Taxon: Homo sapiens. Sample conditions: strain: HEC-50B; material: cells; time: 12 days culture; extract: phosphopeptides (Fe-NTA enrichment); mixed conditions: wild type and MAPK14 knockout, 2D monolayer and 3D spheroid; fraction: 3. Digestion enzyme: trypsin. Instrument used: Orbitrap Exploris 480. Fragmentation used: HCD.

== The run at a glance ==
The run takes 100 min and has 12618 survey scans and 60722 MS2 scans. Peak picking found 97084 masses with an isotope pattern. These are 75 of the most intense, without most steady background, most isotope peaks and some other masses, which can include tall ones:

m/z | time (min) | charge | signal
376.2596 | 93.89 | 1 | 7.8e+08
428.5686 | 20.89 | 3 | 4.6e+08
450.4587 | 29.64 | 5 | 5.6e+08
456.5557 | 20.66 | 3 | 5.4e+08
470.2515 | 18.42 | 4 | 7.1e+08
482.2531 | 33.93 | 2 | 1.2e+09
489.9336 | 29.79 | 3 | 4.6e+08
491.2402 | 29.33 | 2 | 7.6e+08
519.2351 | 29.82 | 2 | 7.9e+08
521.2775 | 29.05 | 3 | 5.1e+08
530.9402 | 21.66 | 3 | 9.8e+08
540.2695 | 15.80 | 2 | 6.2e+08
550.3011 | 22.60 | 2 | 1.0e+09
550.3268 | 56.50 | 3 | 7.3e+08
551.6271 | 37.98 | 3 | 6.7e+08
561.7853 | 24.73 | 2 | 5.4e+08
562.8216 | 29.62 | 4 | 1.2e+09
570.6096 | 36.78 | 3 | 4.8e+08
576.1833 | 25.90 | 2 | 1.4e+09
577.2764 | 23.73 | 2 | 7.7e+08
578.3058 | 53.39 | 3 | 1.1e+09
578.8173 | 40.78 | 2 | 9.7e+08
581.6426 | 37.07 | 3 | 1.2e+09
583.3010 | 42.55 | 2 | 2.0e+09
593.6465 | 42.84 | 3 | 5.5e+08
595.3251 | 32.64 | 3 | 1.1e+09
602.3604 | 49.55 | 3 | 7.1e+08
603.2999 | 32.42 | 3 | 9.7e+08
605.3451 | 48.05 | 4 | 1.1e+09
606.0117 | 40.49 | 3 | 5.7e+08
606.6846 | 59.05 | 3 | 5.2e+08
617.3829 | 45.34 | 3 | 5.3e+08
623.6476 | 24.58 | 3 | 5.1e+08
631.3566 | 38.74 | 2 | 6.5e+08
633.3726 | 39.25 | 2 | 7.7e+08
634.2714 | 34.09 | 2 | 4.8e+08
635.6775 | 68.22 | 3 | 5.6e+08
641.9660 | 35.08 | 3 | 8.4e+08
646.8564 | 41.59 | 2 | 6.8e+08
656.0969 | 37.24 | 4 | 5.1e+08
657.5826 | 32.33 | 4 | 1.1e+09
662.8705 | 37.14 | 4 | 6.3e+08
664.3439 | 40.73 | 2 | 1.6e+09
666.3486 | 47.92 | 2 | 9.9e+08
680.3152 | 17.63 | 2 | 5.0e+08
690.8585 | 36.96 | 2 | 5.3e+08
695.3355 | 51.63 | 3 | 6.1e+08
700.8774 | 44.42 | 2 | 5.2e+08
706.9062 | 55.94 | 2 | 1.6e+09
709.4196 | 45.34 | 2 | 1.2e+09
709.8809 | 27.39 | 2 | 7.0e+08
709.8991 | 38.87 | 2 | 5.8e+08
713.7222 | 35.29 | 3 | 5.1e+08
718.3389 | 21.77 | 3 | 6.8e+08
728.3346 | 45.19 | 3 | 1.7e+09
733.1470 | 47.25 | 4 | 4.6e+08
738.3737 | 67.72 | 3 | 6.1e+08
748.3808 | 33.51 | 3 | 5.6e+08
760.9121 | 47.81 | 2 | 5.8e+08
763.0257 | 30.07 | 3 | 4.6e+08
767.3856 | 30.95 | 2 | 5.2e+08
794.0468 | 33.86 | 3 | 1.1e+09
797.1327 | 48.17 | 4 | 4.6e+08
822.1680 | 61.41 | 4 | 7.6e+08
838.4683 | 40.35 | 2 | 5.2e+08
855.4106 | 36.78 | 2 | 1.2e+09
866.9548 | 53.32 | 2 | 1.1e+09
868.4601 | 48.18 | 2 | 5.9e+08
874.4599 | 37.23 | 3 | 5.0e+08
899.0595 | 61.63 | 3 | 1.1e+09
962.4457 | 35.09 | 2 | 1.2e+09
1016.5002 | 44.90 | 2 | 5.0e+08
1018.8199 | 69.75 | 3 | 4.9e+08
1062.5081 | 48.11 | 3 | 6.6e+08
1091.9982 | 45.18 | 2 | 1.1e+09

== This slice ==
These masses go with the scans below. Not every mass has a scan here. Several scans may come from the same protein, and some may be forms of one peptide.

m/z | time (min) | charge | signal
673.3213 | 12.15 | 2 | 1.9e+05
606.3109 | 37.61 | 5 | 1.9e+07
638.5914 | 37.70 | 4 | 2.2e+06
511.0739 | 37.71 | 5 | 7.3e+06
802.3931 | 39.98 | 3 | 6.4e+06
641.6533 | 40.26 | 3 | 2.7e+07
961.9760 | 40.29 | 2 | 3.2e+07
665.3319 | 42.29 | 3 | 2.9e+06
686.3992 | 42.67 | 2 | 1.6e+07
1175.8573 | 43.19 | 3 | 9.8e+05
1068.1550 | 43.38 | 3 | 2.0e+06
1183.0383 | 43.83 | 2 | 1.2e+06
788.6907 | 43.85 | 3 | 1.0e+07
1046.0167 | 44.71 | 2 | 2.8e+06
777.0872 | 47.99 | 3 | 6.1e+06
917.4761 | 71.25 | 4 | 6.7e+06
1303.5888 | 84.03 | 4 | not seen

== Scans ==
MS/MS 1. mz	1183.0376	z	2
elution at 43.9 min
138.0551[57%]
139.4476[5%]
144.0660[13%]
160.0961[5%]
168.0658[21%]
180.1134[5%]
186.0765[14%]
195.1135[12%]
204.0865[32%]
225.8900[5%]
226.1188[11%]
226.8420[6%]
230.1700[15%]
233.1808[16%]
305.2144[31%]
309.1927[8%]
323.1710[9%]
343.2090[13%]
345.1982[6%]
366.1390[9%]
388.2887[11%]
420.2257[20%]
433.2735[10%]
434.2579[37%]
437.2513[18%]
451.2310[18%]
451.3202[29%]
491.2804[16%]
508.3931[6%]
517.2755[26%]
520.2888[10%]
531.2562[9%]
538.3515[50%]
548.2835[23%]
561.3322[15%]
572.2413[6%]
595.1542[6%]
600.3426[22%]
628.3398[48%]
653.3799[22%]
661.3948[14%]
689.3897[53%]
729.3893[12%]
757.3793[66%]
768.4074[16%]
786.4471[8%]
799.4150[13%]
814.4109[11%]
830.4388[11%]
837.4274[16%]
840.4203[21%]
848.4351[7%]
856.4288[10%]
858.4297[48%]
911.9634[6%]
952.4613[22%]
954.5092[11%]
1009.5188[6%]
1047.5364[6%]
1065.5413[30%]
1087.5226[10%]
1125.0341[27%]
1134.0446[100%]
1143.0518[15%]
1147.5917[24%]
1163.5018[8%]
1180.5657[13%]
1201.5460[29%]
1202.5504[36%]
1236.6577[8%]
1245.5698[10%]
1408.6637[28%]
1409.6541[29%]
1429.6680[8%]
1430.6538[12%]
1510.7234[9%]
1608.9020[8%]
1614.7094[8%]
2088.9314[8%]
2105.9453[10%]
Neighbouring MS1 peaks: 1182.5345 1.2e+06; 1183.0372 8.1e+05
Fragment annotation: cleaved tag = 305.2144 | b1 = 434.2579 | y1 = 451.3202 | b2 = 491.2804 | y2 = 538.3515 | internal-PMDID = 572.2413 | a3 = 600.3426 | b3 = 628.3398 | y3 = 653.3799 | a4 = 729.3893 | b4 = 757.3793 | y4 = 768.4074 | a5 = 830.4388 | y5-H3PO4 = 837.4274 | b5-H2O = 840.4203 | b5 = 858.4297 | y6-H3PO4 = 952.4613 | y7-H3PO4 = 1065.5413 | y7 = 1163.5018 | y8-H3PO4 = 1180.5657 | b8 = 1201.5460 | b8 iso1 = 1202.5504 | y10-H3PO4 = 1408.6637 | b10 = 1429.6680
Sequence: (tmtpro)-EGHETPMDIDS(ph)DDSK(tmtpro) isolated at M+1 (very strong)
Source protein: E3 ubiquitin-protein ligase DTX3L (DTX3L, Q8TDB6)

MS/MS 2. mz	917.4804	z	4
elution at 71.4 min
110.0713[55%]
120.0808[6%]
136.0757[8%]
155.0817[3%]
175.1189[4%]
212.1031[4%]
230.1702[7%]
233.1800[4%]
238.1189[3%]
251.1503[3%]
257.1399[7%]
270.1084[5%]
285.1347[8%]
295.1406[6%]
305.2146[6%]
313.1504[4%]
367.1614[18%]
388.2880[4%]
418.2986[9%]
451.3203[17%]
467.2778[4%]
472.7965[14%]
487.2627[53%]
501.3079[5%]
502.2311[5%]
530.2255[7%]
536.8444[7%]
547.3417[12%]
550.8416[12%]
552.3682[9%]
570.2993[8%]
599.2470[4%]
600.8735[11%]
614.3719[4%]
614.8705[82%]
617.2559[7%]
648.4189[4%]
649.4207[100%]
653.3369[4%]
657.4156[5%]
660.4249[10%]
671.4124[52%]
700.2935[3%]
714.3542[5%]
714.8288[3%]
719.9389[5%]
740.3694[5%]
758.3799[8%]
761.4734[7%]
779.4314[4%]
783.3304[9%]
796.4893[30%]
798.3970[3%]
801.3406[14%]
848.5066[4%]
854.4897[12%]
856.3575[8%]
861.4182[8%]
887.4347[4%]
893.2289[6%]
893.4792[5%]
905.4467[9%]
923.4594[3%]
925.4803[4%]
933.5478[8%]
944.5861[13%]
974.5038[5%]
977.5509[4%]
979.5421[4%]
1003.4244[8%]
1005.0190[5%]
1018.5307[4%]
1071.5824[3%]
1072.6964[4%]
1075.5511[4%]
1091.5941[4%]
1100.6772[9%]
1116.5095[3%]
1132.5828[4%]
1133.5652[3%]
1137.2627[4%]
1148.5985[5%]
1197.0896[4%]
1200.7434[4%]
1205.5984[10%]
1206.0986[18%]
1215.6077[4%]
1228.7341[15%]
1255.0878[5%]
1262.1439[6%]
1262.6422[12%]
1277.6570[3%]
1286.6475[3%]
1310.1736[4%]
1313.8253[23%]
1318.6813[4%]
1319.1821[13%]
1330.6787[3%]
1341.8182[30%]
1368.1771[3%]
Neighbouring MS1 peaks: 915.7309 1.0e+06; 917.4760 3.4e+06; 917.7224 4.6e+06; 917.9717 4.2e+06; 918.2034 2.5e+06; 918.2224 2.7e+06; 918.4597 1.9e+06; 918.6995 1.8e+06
Fragment annotation: H immonium = 110.0713 | F immonium = 120.0808 | cleaved tag = 305.2146 | b1 = 418.2986 | y1 = 451.3203 | y5(2+) = 467.2778 | b2 = 547.3417 | y2 = 552.3682 | y3 = 649.4207 | b3 = 660.4249 | b4 = 761.4734 | y4 = 796.4893 | b5 = 848.5066 | y5 = 933.5478 | b6 = 977.5509 | b13-H3PO4(2+) = 1005.0190 | b7 = 1091.5941 | b17-H3PO4(2+) = 1205.5984 | b17-H3PO4(2+) iso1 = 1206.0986 | b18-H3PO4(2+) = 1262.1439 | b18-H3PO4(2+) iso1 = 1262.6422 | b9 = 1277.6570 | b19-H3PO4(2+) = 1318.6813 | b19-H3PO4(2+) iso1 = 1319.1821
Sequence: (tmtpro)-LEITSENGEK(tmtpro)S(ph)DDGTQDLLHFPTK(tmtpro) (strong)
Source protein: PR domain zinc finger protein 10 (PRDM10, Q9NQV6)

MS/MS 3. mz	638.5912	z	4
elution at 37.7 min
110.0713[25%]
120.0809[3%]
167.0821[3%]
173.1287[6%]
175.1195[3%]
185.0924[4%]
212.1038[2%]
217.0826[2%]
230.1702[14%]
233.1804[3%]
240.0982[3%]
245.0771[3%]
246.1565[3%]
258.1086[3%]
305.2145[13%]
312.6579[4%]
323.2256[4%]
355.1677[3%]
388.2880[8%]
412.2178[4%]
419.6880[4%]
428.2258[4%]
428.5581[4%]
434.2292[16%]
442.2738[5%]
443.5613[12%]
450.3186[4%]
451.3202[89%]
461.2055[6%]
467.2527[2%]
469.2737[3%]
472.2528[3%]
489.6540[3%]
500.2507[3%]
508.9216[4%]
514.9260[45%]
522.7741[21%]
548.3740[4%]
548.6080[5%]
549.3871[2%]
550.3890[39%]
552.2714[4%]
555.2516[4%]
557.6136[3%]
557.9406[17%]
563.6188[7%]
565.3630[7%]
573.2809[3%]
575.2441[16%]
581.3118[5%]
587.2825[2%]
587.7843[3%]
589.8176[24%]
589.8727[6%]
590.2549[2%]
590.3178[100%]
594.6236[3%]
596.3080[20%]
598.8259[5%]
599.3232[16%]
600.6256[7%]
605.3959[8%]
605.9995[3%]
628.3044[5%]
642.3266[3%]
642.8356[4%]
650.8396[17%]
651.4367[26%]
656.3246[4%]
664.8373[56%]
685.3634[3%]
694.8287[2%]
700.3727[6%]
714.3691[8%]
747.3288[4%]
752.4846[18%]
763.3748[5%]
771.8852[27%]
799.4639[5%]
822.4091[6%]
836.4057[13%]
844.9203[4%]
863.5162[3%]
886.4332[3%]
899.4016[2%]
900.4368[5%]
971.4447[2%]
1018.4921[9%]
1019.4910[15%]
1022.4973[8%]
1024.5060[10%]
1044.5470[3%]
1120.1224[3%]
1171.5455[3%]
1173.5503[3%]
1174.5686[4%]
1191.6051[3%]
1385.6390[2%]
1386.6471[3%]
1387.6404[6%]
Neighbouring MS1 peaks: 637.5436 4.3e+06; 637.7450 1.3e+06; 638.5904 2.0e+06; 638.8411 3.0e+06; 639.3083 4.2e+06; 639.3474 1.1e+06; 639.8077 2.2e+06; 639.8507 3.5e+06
Fragment annotation: H immonium = 110.0713 | F immonium = 120.0809 | internal-DE-CO = 217.0826 | internal-EQ-H2O = 240.0982 | internal-DE = 245.0771 | internal-EQ = 258.1086 | cleaved tag = 305.2145 | b1 = 442.2738 | b8(3+) = 443.5613 | y1 = 451.3202 | b10(3+) = 514.9260 | b6(2+) = 522.7741 | y2 = 550.3890 | b11(3+) = 557.9406 | b7(2+) = 596.3080 | b12(3+) = 600.6256 | y3 = 651.4367 | b8-NH3(2+) = 656.3246 | b8(2+) = 664.8373 | b9(2+) = 714.3691 | y4 = 752.4846 | b10-NH3(2+) = 763.3748 | b10(2+) = 771.8852 | b11(2+) = 836.4057 | y5-NH3 = 863.5162 | b12(2+) = 900.4368 | b6 = 1044.5470 | b7 = 1191.6051
Sequence: (tmtpro)-HTTERDFHVDEQTTVK(tmtpro) (very strong)
Source protein: Alpha-1-antiproteinase (SERPINA1, P34955, Bos taurus), a common contaminant

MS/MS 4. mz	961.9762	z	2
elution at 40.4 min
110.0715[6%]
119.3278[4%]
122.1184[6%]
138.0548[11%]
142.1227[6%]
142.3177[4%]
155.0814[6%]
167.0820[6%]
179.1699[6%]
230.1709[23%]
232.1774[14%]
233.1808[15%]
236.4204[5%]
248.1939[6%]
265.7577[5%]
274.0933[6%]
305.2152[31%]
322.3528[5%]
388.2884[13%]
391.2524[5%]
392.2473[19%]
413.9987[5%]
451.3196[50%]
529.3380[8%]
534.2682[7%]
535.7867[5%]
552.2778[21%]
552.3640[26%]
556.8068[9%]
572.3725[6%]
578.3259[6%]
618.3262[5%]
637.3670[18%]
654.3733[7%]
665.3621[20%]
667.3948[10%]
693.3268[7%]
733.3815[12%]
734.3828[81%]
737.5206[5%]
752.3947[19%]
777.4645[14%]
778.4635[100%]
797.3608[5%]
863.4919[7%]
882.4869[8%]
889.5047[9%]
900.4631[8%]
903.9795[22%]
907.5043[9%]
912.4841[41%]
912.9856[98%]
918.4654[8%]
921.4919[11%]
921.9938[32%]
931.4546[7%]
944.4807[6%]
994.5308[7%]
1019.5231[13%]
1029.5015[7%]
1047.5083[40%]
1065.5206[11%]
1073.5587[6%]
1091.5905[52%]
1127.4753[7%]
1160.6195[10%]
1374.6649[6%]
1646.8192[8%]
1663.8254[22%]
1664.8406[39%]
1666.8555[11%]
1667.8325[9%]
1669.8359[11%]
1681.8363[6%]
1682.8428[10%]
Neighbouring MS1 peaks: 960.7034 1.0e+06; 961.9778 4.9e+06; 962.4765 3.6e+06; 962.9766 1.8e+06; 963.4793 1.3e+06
Fragment annotation: cleaved tag = 305.2152 | b1 = 392.2473 | y1 = 451.3196 | b2-H2O = 534.2682 | b2 = 552.2778 | y2 = 552.3640 | a3 = 637.3670 | b3 = 665.3621 | b4-H3PO4 = 734.3828 | y4 = 778.4635 | y5 = 907.5043 | precursor-H3PO4(2+) = 912.9856 | b6-H3PO4 = 918.4654 | y6 = 994.5308 | b7-H3PO4 = 1047.5083 | y7 = 1091.5905 | b7-H2O = 1127.4753 | y8-H3PO4 = 1160.6195 | b10-H3PO4 = 1374.6649
Sequence: (tmtpro)-SC(cam)IS(ph)PSEPETK(tmtpro) (very strong)
Source protein: E3 ubiquitin-protein ligase DTX3L (DTX3L, Q8TDB6)

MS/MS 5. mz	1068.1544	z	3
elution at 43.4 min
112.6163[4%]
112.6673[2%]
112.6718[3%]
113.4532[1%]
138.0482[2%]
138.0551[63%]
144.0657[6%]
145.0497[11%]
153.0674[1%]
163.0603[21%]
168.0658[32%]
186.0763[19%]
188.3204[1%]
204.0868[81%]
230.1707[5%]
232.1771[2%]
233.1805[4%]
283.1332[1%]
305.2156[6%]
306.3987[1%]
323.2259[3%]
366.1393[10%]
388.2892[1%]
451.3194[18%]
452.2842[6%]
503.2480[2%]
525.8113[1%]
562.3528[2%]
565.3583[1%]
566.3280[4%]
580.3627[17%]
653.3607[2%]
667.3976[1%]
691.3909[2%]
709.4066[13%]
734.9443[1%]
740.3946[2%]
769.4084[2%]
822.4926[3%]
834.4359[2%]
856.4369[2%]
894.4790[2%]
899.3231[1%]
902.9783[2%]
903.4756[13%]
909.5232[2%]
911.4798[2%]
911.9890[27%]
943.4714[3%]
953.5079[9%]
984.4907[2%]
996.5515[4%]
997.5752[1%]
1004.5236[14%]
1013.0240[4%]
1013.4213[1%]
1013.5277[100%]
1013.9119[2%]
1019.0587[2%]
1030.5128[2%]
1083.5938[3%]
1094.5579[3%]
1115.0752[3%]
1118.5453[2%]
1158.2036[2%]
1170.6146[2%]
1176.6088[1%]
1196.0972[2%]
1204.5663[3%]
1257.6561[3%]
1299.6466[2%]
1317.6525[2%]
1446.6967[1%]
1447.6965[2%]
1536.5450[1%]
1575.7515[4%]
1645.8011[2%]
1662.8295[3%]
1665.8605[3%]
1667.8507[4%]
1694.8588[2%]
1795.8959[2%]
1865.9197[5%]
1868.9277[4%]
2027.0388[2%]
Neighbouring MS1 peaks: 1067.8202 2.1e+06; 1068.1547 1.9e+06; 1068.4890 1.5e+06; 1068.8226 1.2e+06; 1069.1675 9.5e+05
Fragment annotation: HexNAc fragment = 138.0551 | HexNAc fragment = 144.0657 | HexNAc-2H2O = 168.0658 | HexNAc-H2O = 186.0763 | HexNAc = 204.0868 | cleaved tag = 305.2156 | HexHexNAc = 366.1393 | y1 = 451.3194 | b1 = 452.2842 | y2-H2O = 562.3528 | b2 = 566.3280 | y2 = 580.3627 | b3 = 653.3607 | y3-H2O = 691.3909 | y3 = 709.4066 | b4 = 740.3946 | y4 = 822.4926 | y5 = 909.5232 | Y0(2+) = 911.9890 | y6 = 996.5515 | Y1(2+) = 1013.5277 | y7 = 1083.5938 | Y2(2+) = 1115.0752 | y8 = 1170.6146 | Y3(2+) = 1196.0972 | y9 = 1257.6561
Sequence: (tmtpro)-FN(HexNAc2Hex6)SSSSSLEEK(tmtpro) isolated at M+1 (strong)
Source protein: Nucleotide exchange factor SIL1 (SIL1, Q9H173)

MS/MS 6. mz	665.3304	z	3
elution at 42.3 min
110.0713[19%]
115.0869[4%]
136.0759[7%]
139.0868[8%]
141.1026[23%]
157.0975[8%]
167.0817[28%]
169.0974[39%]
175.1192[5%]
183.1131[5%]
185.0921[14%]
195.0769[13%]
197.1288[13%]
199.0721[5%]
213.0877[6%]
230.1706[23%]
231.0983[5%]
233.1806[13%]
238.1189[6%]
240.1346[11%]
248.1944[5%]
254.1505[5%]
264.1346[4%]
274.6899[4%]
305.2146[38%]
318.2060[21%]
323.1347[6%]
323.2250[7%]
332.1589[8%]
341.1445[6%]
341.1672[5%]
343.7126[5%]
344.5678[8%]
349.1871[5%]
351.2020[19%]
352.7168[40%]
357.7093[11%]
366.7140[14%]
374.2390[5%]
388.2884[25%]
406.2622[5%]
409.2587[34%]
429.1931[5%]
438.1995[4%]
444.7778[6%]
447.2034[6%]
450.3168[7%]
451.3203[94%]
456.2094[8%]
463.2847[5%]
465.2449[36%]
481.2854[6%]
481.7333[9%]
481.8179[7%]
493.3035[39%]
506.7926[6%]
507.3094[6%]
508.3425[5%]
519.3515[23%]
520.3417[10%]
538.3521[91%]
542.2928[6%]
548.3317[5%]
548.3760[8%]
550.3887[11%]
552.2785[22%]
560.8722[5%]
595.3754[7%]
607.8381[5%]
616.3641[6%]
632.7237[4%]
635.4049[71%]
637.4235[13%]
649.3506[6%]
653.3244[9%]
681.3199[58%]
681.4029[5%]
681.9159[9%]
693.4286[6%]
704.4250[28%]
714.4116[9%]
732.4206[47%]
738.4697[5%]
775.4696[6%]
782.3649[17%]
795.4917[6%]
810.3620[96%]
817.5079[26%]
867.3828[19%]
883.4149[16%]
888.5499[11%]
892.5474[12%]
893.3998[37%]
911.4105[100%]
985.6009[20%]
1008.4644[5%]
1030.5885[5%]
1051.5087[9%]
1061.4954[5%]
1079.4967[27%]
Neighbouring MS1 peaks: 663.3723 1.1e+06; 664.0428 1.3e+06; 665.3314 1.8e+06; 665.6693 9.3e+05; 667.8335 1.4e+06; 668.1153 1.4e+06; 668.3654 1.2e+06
Fragment annotation: internal-PA-CO = 141.1026 | internal-PS-CO = 157.0975 | internal-PS-H2O = 167.0817 | internal-PA = 169.0974 | internal-PS = 185.0921 | internal-ET-H2O = 213.0877 | internal-ET = 231.0983 | cleaved tag = 305.2146 | y3(2+) = 318.2060 | y4-H3PO4(2+) = 352.7168 | y5-H3PO4(2+) = 409.2587 | y6-H3PO4(2+) = 444.7778 | y1 = 451.3203 | b1 = 465.2449 | y7-H3PO4(2+) = 493.3035 | y2-H2O = 520.3417 | y2 = 538.3521 | y7(2+) = 542.2928 | b2 = 552.2785 | y3 = 635.4049 | a3 = 653.3244 | b3 = 681.3199 | y4-H3PO4 = 704.4250 | a4 = 782.3649 | b4 = 810.3620 | y5-H3PO4 = 817.5079 | a5 = 883.4149 | y6-H3PO4 = 888.5499 | b5-H2O = 893.3998 | b5 = 911.4105 | y7-H3PO4 = 985.6009 | b6 = 1008.4644 | a7 = 1051.5087 | b7-H2O = 1061.4954 | b7 = 1079.4967
Sequence: (tmtpro)-C(cam)SEETPAIS(ph)PSK(tmtpro) (very strong)
Source protein: Isoform 2 of Deoxyuridine 5'-triphosphate nucleotidohydrolase, mitochondrial (DUT, P33316-2)

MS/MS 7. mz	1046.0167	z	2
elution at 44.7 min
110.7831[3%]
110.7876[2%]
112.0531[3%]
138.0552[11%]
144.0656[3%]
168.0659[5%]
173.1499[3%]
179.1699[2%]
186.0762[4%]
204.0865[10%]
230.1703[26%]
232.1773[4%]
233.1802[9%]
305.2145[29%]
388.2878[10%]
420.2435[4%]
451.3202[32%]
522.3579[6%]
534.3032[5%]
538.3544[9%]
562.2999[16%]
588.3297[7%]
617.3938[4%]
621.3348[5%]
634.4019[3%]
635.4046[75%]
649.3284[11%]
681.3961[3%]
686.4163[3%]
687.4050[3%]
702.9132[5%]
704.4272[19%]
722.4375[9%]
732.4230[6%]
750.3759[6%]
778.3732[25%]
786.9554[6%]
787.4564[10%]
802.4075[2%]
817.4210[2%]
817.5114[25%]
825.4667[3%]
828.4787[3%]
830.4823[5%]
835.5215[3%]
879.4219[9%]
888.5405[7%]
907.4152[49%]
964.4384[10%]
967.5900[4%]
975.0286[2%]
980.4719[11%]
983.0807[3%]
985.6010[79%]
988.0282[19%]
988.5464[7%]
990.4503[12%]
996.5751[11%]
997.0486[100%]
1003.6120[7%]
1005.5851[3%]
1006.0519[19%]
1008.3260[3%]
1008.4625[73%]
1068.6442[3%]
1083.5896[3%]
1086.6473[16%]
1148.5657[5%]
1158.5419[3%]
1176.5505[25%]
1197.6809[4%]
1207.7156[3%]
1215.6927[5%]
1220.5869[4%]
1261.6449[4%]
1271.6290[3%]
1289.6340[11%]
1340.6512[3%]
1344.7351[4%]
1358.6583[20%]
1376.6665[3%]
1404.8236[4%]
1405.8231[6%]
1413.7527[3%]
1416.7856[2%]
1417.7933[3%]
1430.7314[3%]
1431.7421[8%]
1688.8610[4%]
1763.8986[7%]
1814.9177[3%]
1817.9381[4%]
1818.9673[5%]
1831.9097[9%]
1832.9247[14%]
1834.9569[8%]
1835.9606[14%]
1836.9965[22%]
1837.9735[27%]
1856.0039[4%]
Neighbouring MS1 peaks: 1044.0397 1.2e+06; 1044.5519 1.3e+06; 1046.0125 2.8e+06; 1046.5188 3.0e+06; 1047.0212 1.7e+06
Compared with scan 6, this peptide measures about 97.05 Da heavier. Shared peaks include scan 6's y1, y2 and y3. Shifted by that mass: scan 6's b1 to 562.2999 (b2 here), b2 to 649.3284 (b3 here), b3 to 778.3732 (b4 here), b4 to 907.4152 (b5 here), b5 to 1008.4625 (b6 here).
Fragment annotation: cleaved tag = 305.2145 | y1 = 451.3202 | a2 = 534.3032 | y2 = 538.3544 | b2 = 562.2999 | y3-H2O = 617.3938 | a3 = 621.3348 | y3 = 635.4046 | b3 = 649.3284 | y4-H3PO4 = 704.4272 | a4 = 750.3759 | b4 = 778.3732 | y4 = 802.4075 | y5-H3PO4 = 817.5114 | a5 = 879.4219 | y6-H3PO4 = 888.5405 | b5 = 907.4152 | a6 = 980.4719 | y7-H3PO4 = 985.6010 | b6-H2O = 990.4503 | b6 = 1008.4625 | y7 = 1083.5896 | y8-H3PO4 = 1086.6473 | a8 = 1148.5657 | b8-H2O = 1158.5419 | b8 = 1176.5505 | y9-H3PO4 = 1215.6927 | a9 = 1261.6449 | b9-H2O = 1271.6290 | b9 = 1289.6340 | y10-H3PO4 = 1344.7351 | b10-H3PO4 = 1358.6583
Sequence: (tmtpro)-PC(cam)SEETPAIS(ph)PSK(tmtpro) (very strong)
Source protein: Isoform 2 of Deoxyuridine 5'-triphosphate nucleotidohydrolase, mitochondrial (DUT, P33316-2)

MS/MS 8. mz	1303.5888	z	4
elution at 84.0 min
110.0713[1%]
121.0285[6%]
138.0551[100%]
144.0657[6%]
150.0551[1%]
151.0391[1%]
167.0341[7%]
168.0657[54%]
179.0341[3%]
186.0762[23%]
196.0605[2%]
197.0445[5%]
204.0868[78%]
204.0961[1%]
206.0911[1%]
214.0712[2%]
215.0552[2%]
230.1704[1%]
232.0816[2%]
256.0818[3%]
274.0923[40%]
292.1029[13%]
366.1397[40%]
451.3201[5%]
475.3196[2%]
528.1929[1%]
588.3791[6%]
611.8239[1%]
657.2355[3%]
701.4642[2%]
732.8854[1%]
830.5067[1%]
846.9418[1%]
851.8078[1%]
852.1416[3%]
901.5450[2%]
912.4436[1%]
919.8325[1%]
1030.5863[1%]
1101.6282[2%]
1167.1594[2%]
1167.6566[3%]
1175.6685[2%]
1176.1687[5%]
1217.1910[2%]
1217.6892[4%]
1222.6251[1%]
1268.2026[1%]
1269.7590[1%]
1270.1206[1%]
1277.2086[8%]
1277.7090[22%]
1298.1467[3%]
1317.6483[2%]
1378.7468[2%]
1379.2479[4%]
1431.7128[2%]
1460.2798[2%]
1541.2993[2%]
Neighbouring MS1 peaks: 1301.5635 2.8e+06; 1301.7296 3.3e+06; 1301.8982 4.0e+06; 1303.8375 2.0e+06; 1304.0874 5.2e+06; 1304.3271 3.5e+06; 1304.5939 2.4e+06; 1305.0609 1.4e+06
Fragment annotation: H immonium = 110.0713 | HexNAc fragment = 138.0551 | HexNAc fragment = 144.0657 | HexNAc-2H2O = 168.0657 | HexNAc-H2O = 186.0762 | HexNAc = 204.0868 | NeuAc-H2O = 274.0923 | NeuAc = 292.1029 | HexHexNAc = 366.1397 | y1 = 451.3201 | b2 = 475.3196 | Hex2HexNAc = 528.1929 | y2 = 588.3791 | HexHexNAcNeuAc = 657.2355 | y3 = 701.4642 | y4 = 830.5067 | Y1(3+) = 851.8078 | Y1(3+) iso1 = 852.1416 | y5 = 901.5450 | y6 = 1030.5863 | y7 = 1101.6282 | Y0(2+) = 1175.6685 | Y0(2+) iso1 = 1176.1687 | Y1(2+) = 1277.2086 | Y1(2+) iso1 = 1277.7090 | Y2(2+) = 1378.7468 | Y2(2+) iso1 = 1379.2479
Sequence: (tmtpro)-GLGFN(HexNAc5Hex6NeuAc3)LTELAEAEIHK(tmtpro) (strong)
Source protein: Alpha-1-antiproteinase (SERPINA1, P34955, Bos taurus), a common contaminant

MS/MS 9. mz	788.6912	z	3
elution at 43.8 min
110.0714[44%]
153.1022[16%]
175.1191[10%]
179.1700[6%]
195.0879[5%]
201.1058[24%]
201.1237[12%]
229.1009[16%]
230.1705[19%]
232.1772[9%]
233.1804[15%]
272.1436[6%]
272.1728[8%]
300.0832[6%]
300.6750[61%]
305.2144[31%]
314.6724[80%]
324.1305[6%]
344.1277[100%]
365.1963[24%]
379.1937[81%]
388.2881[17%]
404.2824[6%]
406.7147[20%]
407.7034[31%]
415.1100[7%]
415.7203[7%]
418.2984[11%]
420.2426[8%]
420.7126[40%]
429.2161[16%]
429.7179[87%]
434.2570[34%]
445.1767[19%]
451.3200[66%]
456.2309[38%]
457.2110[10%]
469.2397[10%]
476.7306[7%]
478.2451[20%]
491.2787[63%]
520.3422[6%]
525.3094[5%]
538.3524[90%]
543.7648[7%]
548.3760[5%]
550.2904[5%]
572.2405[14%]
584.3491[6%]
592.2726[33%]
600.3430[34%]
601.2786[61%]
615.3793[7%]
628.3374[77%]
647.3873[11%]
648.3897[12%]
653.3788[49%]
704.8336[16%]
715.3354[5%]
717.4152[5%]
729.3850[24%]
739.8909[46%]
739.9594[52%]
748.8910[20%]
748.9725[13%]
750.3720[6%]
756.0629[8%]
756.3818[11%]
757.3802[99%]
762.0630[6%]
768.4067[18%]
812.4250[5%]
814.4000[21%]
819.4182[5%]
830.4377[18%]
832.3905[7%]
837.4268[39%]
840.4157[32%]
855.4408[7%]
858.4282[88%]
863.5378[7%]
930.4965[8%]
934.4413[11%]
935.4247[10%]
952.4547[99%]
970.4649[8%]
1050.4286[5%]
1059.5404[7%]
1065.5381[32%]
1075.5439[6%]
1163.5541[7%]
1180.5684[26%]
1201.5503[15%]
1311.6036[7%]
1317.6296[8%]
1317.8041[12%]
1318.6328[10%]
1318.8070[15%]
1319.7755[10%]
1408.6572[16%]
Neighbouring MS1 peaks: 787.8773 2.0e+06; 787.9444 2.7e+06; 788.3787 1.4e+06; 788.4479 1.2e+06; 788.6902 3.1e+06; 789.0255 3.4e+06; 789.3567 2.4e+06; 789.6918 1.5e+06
Fragment annotation: H immonium = 110.0714 | internal-GH = 195.0879 | internal-PM-CO = 201.1058 | internal-PM = 229.1009 | cleaved tag = 305.2144 | b3(2+) = 314.6724 | internal-GHE = 324.1305 | internal-PMD = 344.1277 | b4(2+) = 379.1937 | b5-H2O(2+) = 420.7126 | b5(2+) = 429.7179 | b1 = 434.2570 | internal-TPMD = 445.1767 | y1 = 451.3200 | internal-PMDI = 457.2110 | b6-H2O(2+) = 469.2397 | y6-H3PO4(2+) = 476.7306 | b6(2+) = 478.2451 | b2 = 491.2787 | y2-H2O = 520.3422 | y2 = 538.3524 | b7(2+) = 543.7648 | internal-PMDID = 572.2405 | b8-H2O(2+) = 592.2726 | a3 = 600.3430 | b8(2+) = 601.2786 | b3 = 628.3374 | y3 = 653.3788 | y10-H3PO4(2+) = 704.8336 | b10(2+) = 715.3354 | a4 = 729.3850 | b4 = 757.3802 | y4 = 768.4067 | a5 = 830.4377 | y5-H3PO4 = 837.4268 | b5-H2O = 840.4157 | b5 = 858.4282 | y6-H3PO4 = 952.4547 | y6 = 1050.4286 | y7-H3PO4 = 1065.5381 | y8-H3PO4 = 1180.5684 | b8 = 1201.5503 | y9-H3PO4 = 1311.6036 | y10-H3PO4 = 1408.6572
Sequence: (tmtpro)-EGHETPMDIDS(ph)DDSK(tmtpro) (very strong)
Source protein: E3 ubiquitin-protein ligase DTX3L (DTX3L, Q8TDB6)

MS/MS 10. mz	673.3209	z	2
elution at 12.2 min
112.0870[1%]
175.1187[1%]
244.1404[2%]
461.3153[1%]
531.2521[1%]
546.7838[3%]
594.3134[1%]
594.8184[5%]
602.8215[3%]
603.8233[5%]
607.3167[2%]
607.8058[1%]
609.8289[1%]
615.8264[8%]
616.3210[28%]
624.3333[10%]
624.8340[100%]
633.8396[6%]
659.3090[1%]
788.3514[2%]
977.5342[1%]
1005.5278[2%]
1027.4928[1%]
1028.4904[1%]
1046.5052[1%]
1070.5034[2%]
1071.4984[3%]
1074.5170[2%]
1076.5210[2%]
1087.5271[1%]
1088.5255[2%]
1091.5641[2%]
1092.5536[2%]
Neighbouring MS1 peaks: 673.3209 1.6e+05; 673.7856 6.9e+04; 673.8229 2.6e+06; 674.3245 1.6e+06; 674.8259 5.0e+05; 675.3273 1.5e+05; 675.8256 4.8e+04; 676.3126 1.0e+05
Fragment annotation: none made
Sequence: unassigned

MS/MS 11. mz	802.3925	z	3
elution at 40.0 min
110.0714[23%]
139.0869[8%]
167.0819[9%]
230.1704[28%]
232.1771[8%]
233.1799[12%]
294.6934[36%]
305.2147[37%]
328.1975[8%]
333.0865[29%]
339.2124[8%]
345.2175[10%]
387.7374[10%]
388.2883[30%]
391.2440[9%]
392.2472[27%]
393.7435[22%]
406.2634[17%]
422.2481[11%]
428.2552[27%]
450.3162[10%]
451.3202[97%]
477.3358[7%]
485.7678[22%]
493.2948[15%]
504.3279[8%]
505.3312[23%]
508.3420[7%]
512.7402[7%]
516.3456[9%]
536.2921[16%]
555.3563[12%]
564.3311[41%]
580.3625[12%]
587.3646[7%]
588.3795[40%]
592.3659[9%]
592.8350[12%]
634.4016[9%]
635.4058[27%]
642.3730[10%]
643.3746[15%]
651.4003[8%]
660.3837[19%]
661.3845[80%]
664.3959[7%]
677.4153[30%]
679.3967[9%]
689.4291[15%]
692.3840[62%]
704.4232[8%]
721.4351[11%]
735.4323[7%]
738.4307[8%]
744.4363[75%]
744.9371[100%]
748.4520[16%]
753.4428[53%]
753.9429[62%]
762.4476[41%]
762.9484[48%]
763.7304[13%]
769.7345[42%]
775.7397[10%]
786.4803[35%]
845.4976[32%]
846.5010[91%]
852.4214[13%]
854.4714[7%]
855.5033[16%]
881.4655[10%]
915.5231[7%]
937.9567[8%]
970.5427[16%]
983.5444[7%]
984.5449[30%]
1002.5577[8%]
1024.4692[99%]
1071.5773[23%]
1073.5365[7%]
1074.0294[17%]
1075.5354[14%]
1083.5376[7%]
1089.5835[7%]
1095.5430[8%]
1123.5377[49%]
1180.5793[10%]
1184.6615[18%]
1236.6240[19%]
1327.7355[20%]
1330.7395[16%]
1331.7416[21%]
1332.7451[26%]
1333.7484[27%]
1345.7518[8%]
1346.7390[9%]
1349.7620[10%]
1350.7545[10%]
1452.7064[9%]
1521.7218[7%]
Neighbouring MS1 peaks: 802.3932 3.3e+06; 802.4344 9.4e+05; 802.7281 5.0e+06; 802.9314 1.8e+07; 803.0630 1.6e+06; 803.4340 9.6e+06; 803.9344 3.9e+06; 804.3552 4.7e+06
Fragment annotation: H immonium = 110.0714 | y2(2+) = 294.6934 | cleaved tag = 305.2147 | internal-C(cam)GD = 333.0865 | y3(2+) = 345.2175 | y4(2+) = 393.7435 | b1 = 406.2634 | y5-H3PO4(2+) = 428.2552 | y1 = 451.3202 | y6-H3PO4(2+) = 485.7678 | b2 = 493.2948 | y7-H3PO4(2+) = 536.2921 | b3 = 564.3311 | y2 = 588.3795 | y8-H3PO4(2+) = 592.8350 | y9-H3PO4(2+) = 642.3730 | a4 = 664.3959 | y3 = 689.4291 | b4 = 692.3840 | precursor-H3PO4(3+) = 769.7345 | y4 = 786.4803 | b5 = 852.4214 | y5-H3PO4 = 855.5033 | b7 = 1024.4692 | y7-H3PO4 = 1071.5773 | a8 = 1095.5430 | b8 = 1123.5377 | y8-H3PO4 = 1184.6615 | b9 = 1236.6240 | b11 = 1452.7064 | b12-H3PO4 = 1521.7218
Sequence: (tmtpro)-TSAQC(cam)GDVITDS(ph)PTHK(tmtpro) (very strong)
Source protein: HUWE1-associated protein modifying stress responses 1 (HAPSTR1, Q14CZ0)

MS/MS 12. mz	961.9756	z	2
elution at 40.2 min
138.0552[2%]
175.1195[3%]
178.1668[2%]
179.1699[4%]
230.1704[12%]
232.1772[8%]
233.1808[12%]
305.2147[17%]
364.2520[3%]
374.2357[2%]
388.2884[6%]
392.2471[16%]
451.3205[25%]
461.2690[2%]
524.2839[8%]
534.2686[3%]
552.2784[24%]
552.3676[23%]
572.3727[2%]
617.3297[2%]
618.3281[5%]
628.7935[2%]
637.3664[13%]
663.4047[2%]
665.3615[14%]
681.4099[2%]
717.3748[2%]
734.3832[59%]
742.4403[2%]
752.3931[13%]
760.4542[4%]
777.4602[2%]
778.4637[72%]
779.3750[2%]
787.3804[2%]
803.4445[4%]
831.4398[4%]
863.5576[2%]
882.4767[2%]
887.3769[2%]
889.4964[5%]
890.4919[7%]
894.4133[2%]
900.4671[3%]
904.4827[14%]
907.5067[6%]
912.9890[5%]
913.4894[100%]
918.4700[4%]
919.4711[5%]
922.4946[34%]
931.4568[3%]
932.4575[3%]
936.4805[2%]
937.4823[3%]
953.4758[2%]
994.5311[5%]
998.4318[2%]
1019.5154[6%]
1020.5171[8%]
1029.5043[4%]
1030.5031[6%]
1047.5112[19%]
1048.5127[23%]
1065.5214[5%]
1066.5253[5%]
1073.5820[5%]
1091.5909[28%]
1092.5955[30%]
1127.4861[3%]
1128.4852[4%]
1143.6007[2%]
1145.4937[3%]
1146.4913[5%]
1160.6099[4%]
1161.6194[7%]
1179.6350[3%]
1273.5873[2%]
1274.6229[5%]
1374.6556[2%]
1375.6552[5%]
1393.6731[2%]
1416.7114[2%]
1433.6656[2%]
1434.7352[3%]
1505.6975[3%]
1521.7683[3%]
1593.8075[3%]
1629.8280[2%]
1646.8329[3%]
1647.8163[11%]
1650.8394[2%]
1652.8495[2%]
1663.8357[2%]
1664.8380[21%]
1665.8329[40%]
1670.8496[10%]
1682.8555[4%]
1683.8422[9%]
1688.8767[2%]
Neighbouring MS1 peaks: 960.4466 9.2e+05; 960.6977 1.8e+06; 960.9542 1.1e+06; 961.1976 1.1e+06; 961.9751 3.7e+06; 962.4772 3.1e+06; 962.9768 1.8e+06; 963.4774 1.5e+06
The same precursor as scan 4 and at about the same time. Shared peaks include scan 4's b2, b3, y1, y2, y4, y5, y6 and y7.
Fragment annotation: cleaved tag = 305.2147 | a1 = 364.2520 | b1 = 392.2471 | y1 = 451.3205 | a2 = 524.2839 | b2-H2O = 534.2686 | b2 = 552.2784 | y2 = 552.3676 | a3 = 637.3664 | y3-H2O = 663.4047 | b3 = 665.3615 | y3 = 681.4099 | y10-H3PO4(2+) = 717.3748 | b4-H3PO4 = 734.3832 | y4-H2O = 760.4542 | y4 = 778.4637 | b5-H3PO4 = 831.4398 | y5-H2O = 889.4964 | y5 = 907.5067 | precursor-H3PO4(2+) = 912.9890 | b6-H3PO4 = 918.4700 | y6 = 994.5311 | b6-H2O = 998.4318 | b7-H3PO4 = 1047.5112 | b7-H3PO4 iso1 = 1048.5127 | y7-H2O = 1073.5820 | y7 = 1091.5909 | y7 iso1 = 1092.5955 | b7-H2O = 1127.4861 | b7-H2O iso1 = 1128.4852 | b7 = 1145.4937 | y8-H3PO4 = 1160.6099 | b10-H3PO4 = 1374.6556
Sequence: (tmtpro)-SC(cam)IS(ph)PSEPETK(tmtpro) (very strong)
Source protein: E3 ubiquitin-protein ligase DTX3L (DTX3L, Q8TDB6)

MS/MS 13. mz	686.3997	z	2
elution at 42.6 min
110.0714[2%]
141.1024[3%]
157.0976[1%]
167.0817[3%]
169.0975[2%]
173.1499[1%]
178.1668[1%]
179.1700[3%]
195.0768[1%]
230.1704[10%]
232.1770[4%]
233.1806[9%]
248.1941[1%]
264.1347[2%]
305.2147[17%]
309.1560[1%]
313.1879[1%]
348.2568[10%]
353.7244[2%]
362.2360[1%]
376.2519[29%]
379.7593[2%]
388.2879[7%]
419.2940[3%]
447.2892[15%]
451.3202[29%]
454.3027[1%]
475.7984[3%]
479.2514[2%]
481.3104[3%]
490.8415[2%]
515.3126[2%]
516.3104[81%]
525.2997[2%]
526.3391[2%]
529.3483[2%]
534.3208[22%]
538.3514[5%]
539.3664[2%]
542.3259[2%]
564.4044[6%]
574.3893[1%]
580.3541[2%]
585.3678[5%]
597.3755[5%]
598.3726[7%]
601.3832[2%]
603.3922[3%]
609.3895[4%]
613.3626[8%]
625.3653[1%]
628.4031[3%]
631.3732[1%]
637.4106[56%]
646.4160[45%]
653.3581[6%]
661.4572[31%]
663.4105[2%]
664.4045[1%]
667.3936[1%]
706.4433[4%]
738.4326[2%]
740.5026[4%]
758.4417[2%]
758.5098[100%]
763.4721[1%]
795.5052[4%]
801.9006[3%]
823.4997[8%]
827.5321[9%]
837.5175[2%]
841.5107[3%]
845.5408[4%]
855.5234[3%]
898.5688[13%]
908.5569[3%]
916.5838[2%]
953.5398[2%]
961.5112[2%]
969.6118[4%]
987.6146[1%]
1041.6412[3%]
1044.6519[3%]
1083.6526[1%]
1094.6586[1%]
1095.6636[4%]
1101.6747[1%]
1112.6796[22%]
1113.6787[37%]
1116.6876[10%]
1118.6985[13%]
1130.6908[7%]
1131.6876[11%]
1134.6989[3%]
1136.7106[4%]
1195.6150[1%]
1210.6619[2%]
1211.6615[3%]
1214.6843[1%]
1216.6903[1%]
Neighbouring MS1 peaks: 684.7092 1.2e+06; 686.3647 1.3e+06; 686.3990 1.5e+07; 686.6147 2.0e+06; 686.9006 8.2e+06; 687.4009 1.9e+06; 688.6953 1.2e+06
Fragment annotation: cleaved tag = 305.2147 | a1 = 348.2568 | b1 = 376.2519 | y4(2+) = 379.7593 | a2 = 419.2940 | b2 = 447.2892 | y1 = 451.3202 | b3-H3PO4 = 516.3104 | y2 = 564.4044 | b4-H3PO4 = 613.3626 | precursor-H3PO4(2+) = 637.4106 | y3 = 661.4572 | y4-H2O = 740.5026 | y4 = 758.5098 | b6-H3PO4 = 823.4997 | y5-H3PO4 = 827.5321 | y6-H3PO4 = 898.5688
Sequence: (tmtpro)-AAS(ph)PPLK(tmtpro) (very strong)
Source protein: E3 ubiquitin-protein ligase DTX3L (DTX3L, Q8TDB6)

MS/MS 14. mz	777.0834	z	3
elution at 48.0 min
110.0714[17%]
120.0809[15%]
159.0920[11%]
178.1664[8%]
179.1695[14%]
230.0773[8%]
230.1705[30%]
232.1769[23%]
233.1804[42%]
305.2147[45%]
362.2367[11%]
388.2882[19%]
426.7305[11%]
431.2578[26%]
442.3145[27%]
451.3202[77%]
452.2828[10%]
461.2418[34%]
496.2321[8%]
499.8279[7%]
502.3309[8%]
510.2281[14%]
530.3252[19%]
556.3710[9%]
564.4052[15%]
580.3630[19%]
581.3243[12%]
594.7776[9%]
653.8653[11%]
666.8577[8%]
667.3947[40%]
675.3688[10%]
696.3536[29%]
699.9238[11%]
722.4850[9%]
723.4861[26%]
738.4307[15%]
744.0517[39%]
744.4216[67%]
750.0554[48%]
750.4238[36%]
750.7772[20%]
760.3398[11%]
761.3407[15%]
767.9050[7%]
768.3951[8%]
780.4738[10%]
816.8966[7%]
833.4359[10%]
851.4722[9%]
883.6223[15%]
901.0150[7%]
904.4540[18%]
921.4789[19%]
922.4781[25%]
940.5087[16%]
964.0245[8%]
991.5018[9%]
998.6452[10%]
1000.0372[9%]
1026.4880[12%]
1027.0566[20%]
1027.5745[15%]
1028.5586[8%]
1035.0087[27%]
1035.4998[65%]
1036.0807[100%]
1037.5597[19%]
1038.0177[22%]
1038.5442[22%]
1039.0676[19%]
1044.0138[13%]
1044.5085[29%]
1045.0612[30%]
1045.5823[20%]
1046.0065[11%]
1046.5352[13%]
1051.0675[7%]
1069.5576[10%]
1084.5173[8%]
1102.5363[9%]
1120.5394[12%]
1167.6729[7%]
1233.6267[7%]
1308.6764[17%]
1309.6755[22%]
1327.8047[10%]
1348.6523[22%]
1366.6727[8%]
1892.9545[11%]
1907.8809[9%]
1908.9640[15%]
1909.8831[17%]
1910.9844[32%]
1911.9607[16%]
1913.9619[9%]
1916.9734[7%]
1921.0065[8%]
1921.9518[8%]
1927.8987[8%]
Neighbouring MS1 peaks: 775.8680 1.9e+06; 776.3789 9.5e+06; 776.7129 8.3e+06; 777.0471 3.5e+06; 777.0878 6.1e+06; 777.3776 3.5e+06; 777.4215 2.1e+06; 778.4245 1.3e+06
Fragment annotation: cleaved tag = 305.2147 | b1 = 362.2367 | b2-H3PO4 = 431.2578 | y2(2+) = 442.3145 | y1 = 451.3202 | y3(2+) = 499.8279 | b3-H3PO4 = 530.3252 | y4(2+) = 556.3710 | y7(2+) = 699.9238 | precursor-H3PO4(3+) = 744.4216 | b6-H3PO4 = 833.4359 | y10(2+) = 851.4722 | y2 = 883.6223 | y11(2+) = 901.0150 | b8-H3PO4 = 991.5018 | y3 = 998.6452 | b9-H3PO4 = 1120.5394 | b10-H3PO4 = 1233.6267 | y6 = 1327.8047 | b11-H3PO4 = 1348.6523
Sequence: (tmtpro)-GS(ph)VSSEASELDK(tmtpro)K(tmtpro) (strong)
Source protein: E3 ubiquitin-protein ligase DTX3L (DTX3L, Q8TDB6)

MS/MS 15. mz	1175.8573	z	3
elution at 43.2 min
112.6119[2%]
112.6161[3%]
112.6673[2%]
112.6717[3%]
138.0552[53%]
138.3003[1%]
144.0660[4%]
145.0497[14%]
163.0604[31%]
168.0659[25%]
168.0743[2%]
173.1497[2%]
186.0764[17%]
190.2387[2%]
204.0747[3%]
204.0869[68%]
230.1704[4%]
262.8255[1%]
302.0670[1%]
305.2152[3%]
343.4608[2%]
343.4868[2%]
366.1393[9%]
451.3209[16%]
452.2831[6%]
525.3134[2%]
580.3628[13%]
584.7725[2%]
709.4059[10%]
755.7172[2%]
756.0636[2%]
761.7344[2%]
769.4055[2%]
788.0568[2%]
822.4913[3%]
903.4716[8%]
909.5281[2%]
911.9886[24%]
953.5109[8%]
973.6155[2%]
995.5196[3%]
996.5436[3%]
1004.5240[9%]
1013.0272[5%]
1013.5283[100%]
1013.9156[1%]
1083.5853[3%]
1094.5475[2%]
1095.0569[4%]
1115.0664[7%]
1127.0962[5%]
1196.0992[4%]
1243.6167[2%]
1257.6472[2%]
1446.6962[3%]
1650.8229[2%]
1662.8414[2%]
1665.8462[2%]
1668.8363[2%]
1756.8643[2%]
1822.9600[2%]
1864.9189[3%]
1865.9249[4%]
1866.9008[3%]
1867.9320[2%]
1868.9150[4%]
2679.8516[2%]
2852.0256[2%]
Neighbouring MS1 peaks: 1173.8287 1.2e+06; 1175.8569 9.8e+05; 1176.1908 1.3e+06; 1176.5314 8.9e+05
Fragment annotation: HexNAc fragment = 138.0552 | HexNAc fragment = 144.0660 | HexNAc-2H2O = 168.0659 | HexNAc-H2O = 186.0764 | HexNAc = 204.0869 | cleaved tag = 305.2152 | HexHexNAc = 366.1393 | y1 = 451.3209 | b1 = 452.2831 | y2 = 580.3628 | y3 = 709.4059 | y4 = 822.4913 | y5 = 909.5281 | Y0(2+) = 911.9886 | Y1(2+) = 1013.5283 | y7 = 1083.5853 | Y2(2+) = 1115.0664 | Y3(2+) = 1196.0992 | b9 = 1243.6167 | y9 = 1257.6472 | Y0 = 1822.9600
Sequence: (tmtpro)-FN(HexNAc2Hex8)SSSSSLEEK(tmtpro) (strong)
Source protein: Nucleotide exchange factor SIL1 (SIL1, Q9H173)

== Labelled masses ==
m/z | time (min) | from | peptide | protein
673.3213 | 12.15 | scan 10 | unassigned | -
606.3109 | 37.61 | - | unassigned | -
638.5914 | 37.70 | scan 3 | (tmtpro)-HTTERDFHVDEQTTVK(tmtpro) | SERPINA1 of Bos taurus, a contaminant
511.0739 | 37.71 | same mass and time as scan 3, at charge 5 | (tmtpro)-HTTERDFHVDEQTTVK(tmtpro) | SERPINA1 of Bos taurus, a contaminant
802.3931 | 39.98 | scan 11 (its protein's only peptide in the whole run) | (tmtpro)-TSAQC(cam)GDVITDS(ph)PTHK(tmtpro) | HAPSTR1 (rests on one peptide)
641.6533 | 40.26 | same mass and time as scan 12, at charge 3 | (tmtpro)-SC(cam)IS(ph)PSEPETK(tmtpro) | DTX3L
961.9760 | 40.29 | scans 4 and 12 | (tmtpro)-SC(cam)IS(ph)PSEPETK(tmtpro) | DTX3L
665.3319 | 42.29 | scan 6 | (tmtpro)-C(cam)SEETPAIS(ph)PSK(tmtpro) | DUT
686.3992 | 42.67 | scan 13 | (tmtpro)-AAS(ph)PPLK(tmtpro) | DTX3L
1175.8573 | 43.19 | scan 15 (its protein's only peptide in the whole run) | (tmtpro)-FN(HexNAc2Hex8)SSSSSLEEK(tmtpro) | SIL1 (rests on one peptide)
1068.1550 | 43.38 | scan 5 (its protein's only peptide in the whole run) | (tmtpro)-FN(HexNAc2Hex6)SSSSSLEEK(tmtpro) isolated at M+1 | SIL1 (rests on one peptide)
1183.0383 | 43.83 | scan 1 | (tmtpro)-EGHETPMDIDS(ph)DDSK(tmtpro) isolated at M+1 | DTX3L
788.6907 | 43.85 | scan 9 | (tmtpro)-EGHETPMDIDS(ph)DDSK(tmtpro) | DTX3L
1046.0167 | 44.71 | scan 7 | (tmtpro)-PC(cam)SEETPAIS(ph)PSK(tmtpro) | DUT
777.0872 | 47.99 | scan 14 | (tmtpro)-GS(ph)VSSEASELDK(tmtpro)K(tmtpro) | DTX3L
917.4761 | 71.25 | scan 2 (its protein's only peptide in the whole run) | (tmtpro)-LEITSENGEK(tmtpro)S(ph)DDGTQDLLHFPTK(tmtpro) | PRDM10 (rests on one peptide)
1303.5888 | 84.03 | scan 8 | (tmtpro)-GLGFN(HexNAc5Hex6NeuAc3)LTELAEAEIHK(tmtpro) | SERPINA1 of Bos taurus, a contaminant

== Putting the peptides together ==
- Scans 1, 4, 9, 12, 13 and 14: 4 peptides of E3 ubiquitin-protein ligase DTX3L (DTX3L, Q8TDB6). These scans cover residues 218-228 and 522-556 of its 740 residues.
- Scans 3 and 8: 2 peptides of Alpha-1-antiproteinase (SERPINA1, P34955, Bos taurus), a common contaminant. These scans cover residues 101-116 and 224-239 of its 416 residues.
- Scans 6 and 7: 2 peptides of Isoform 2 of Deoxyuridine 5'-triphosphate nucleotidohydrolase, mitochondrial (DUT, P33316-2). These scans cover residues 2-14 of its 164 residues.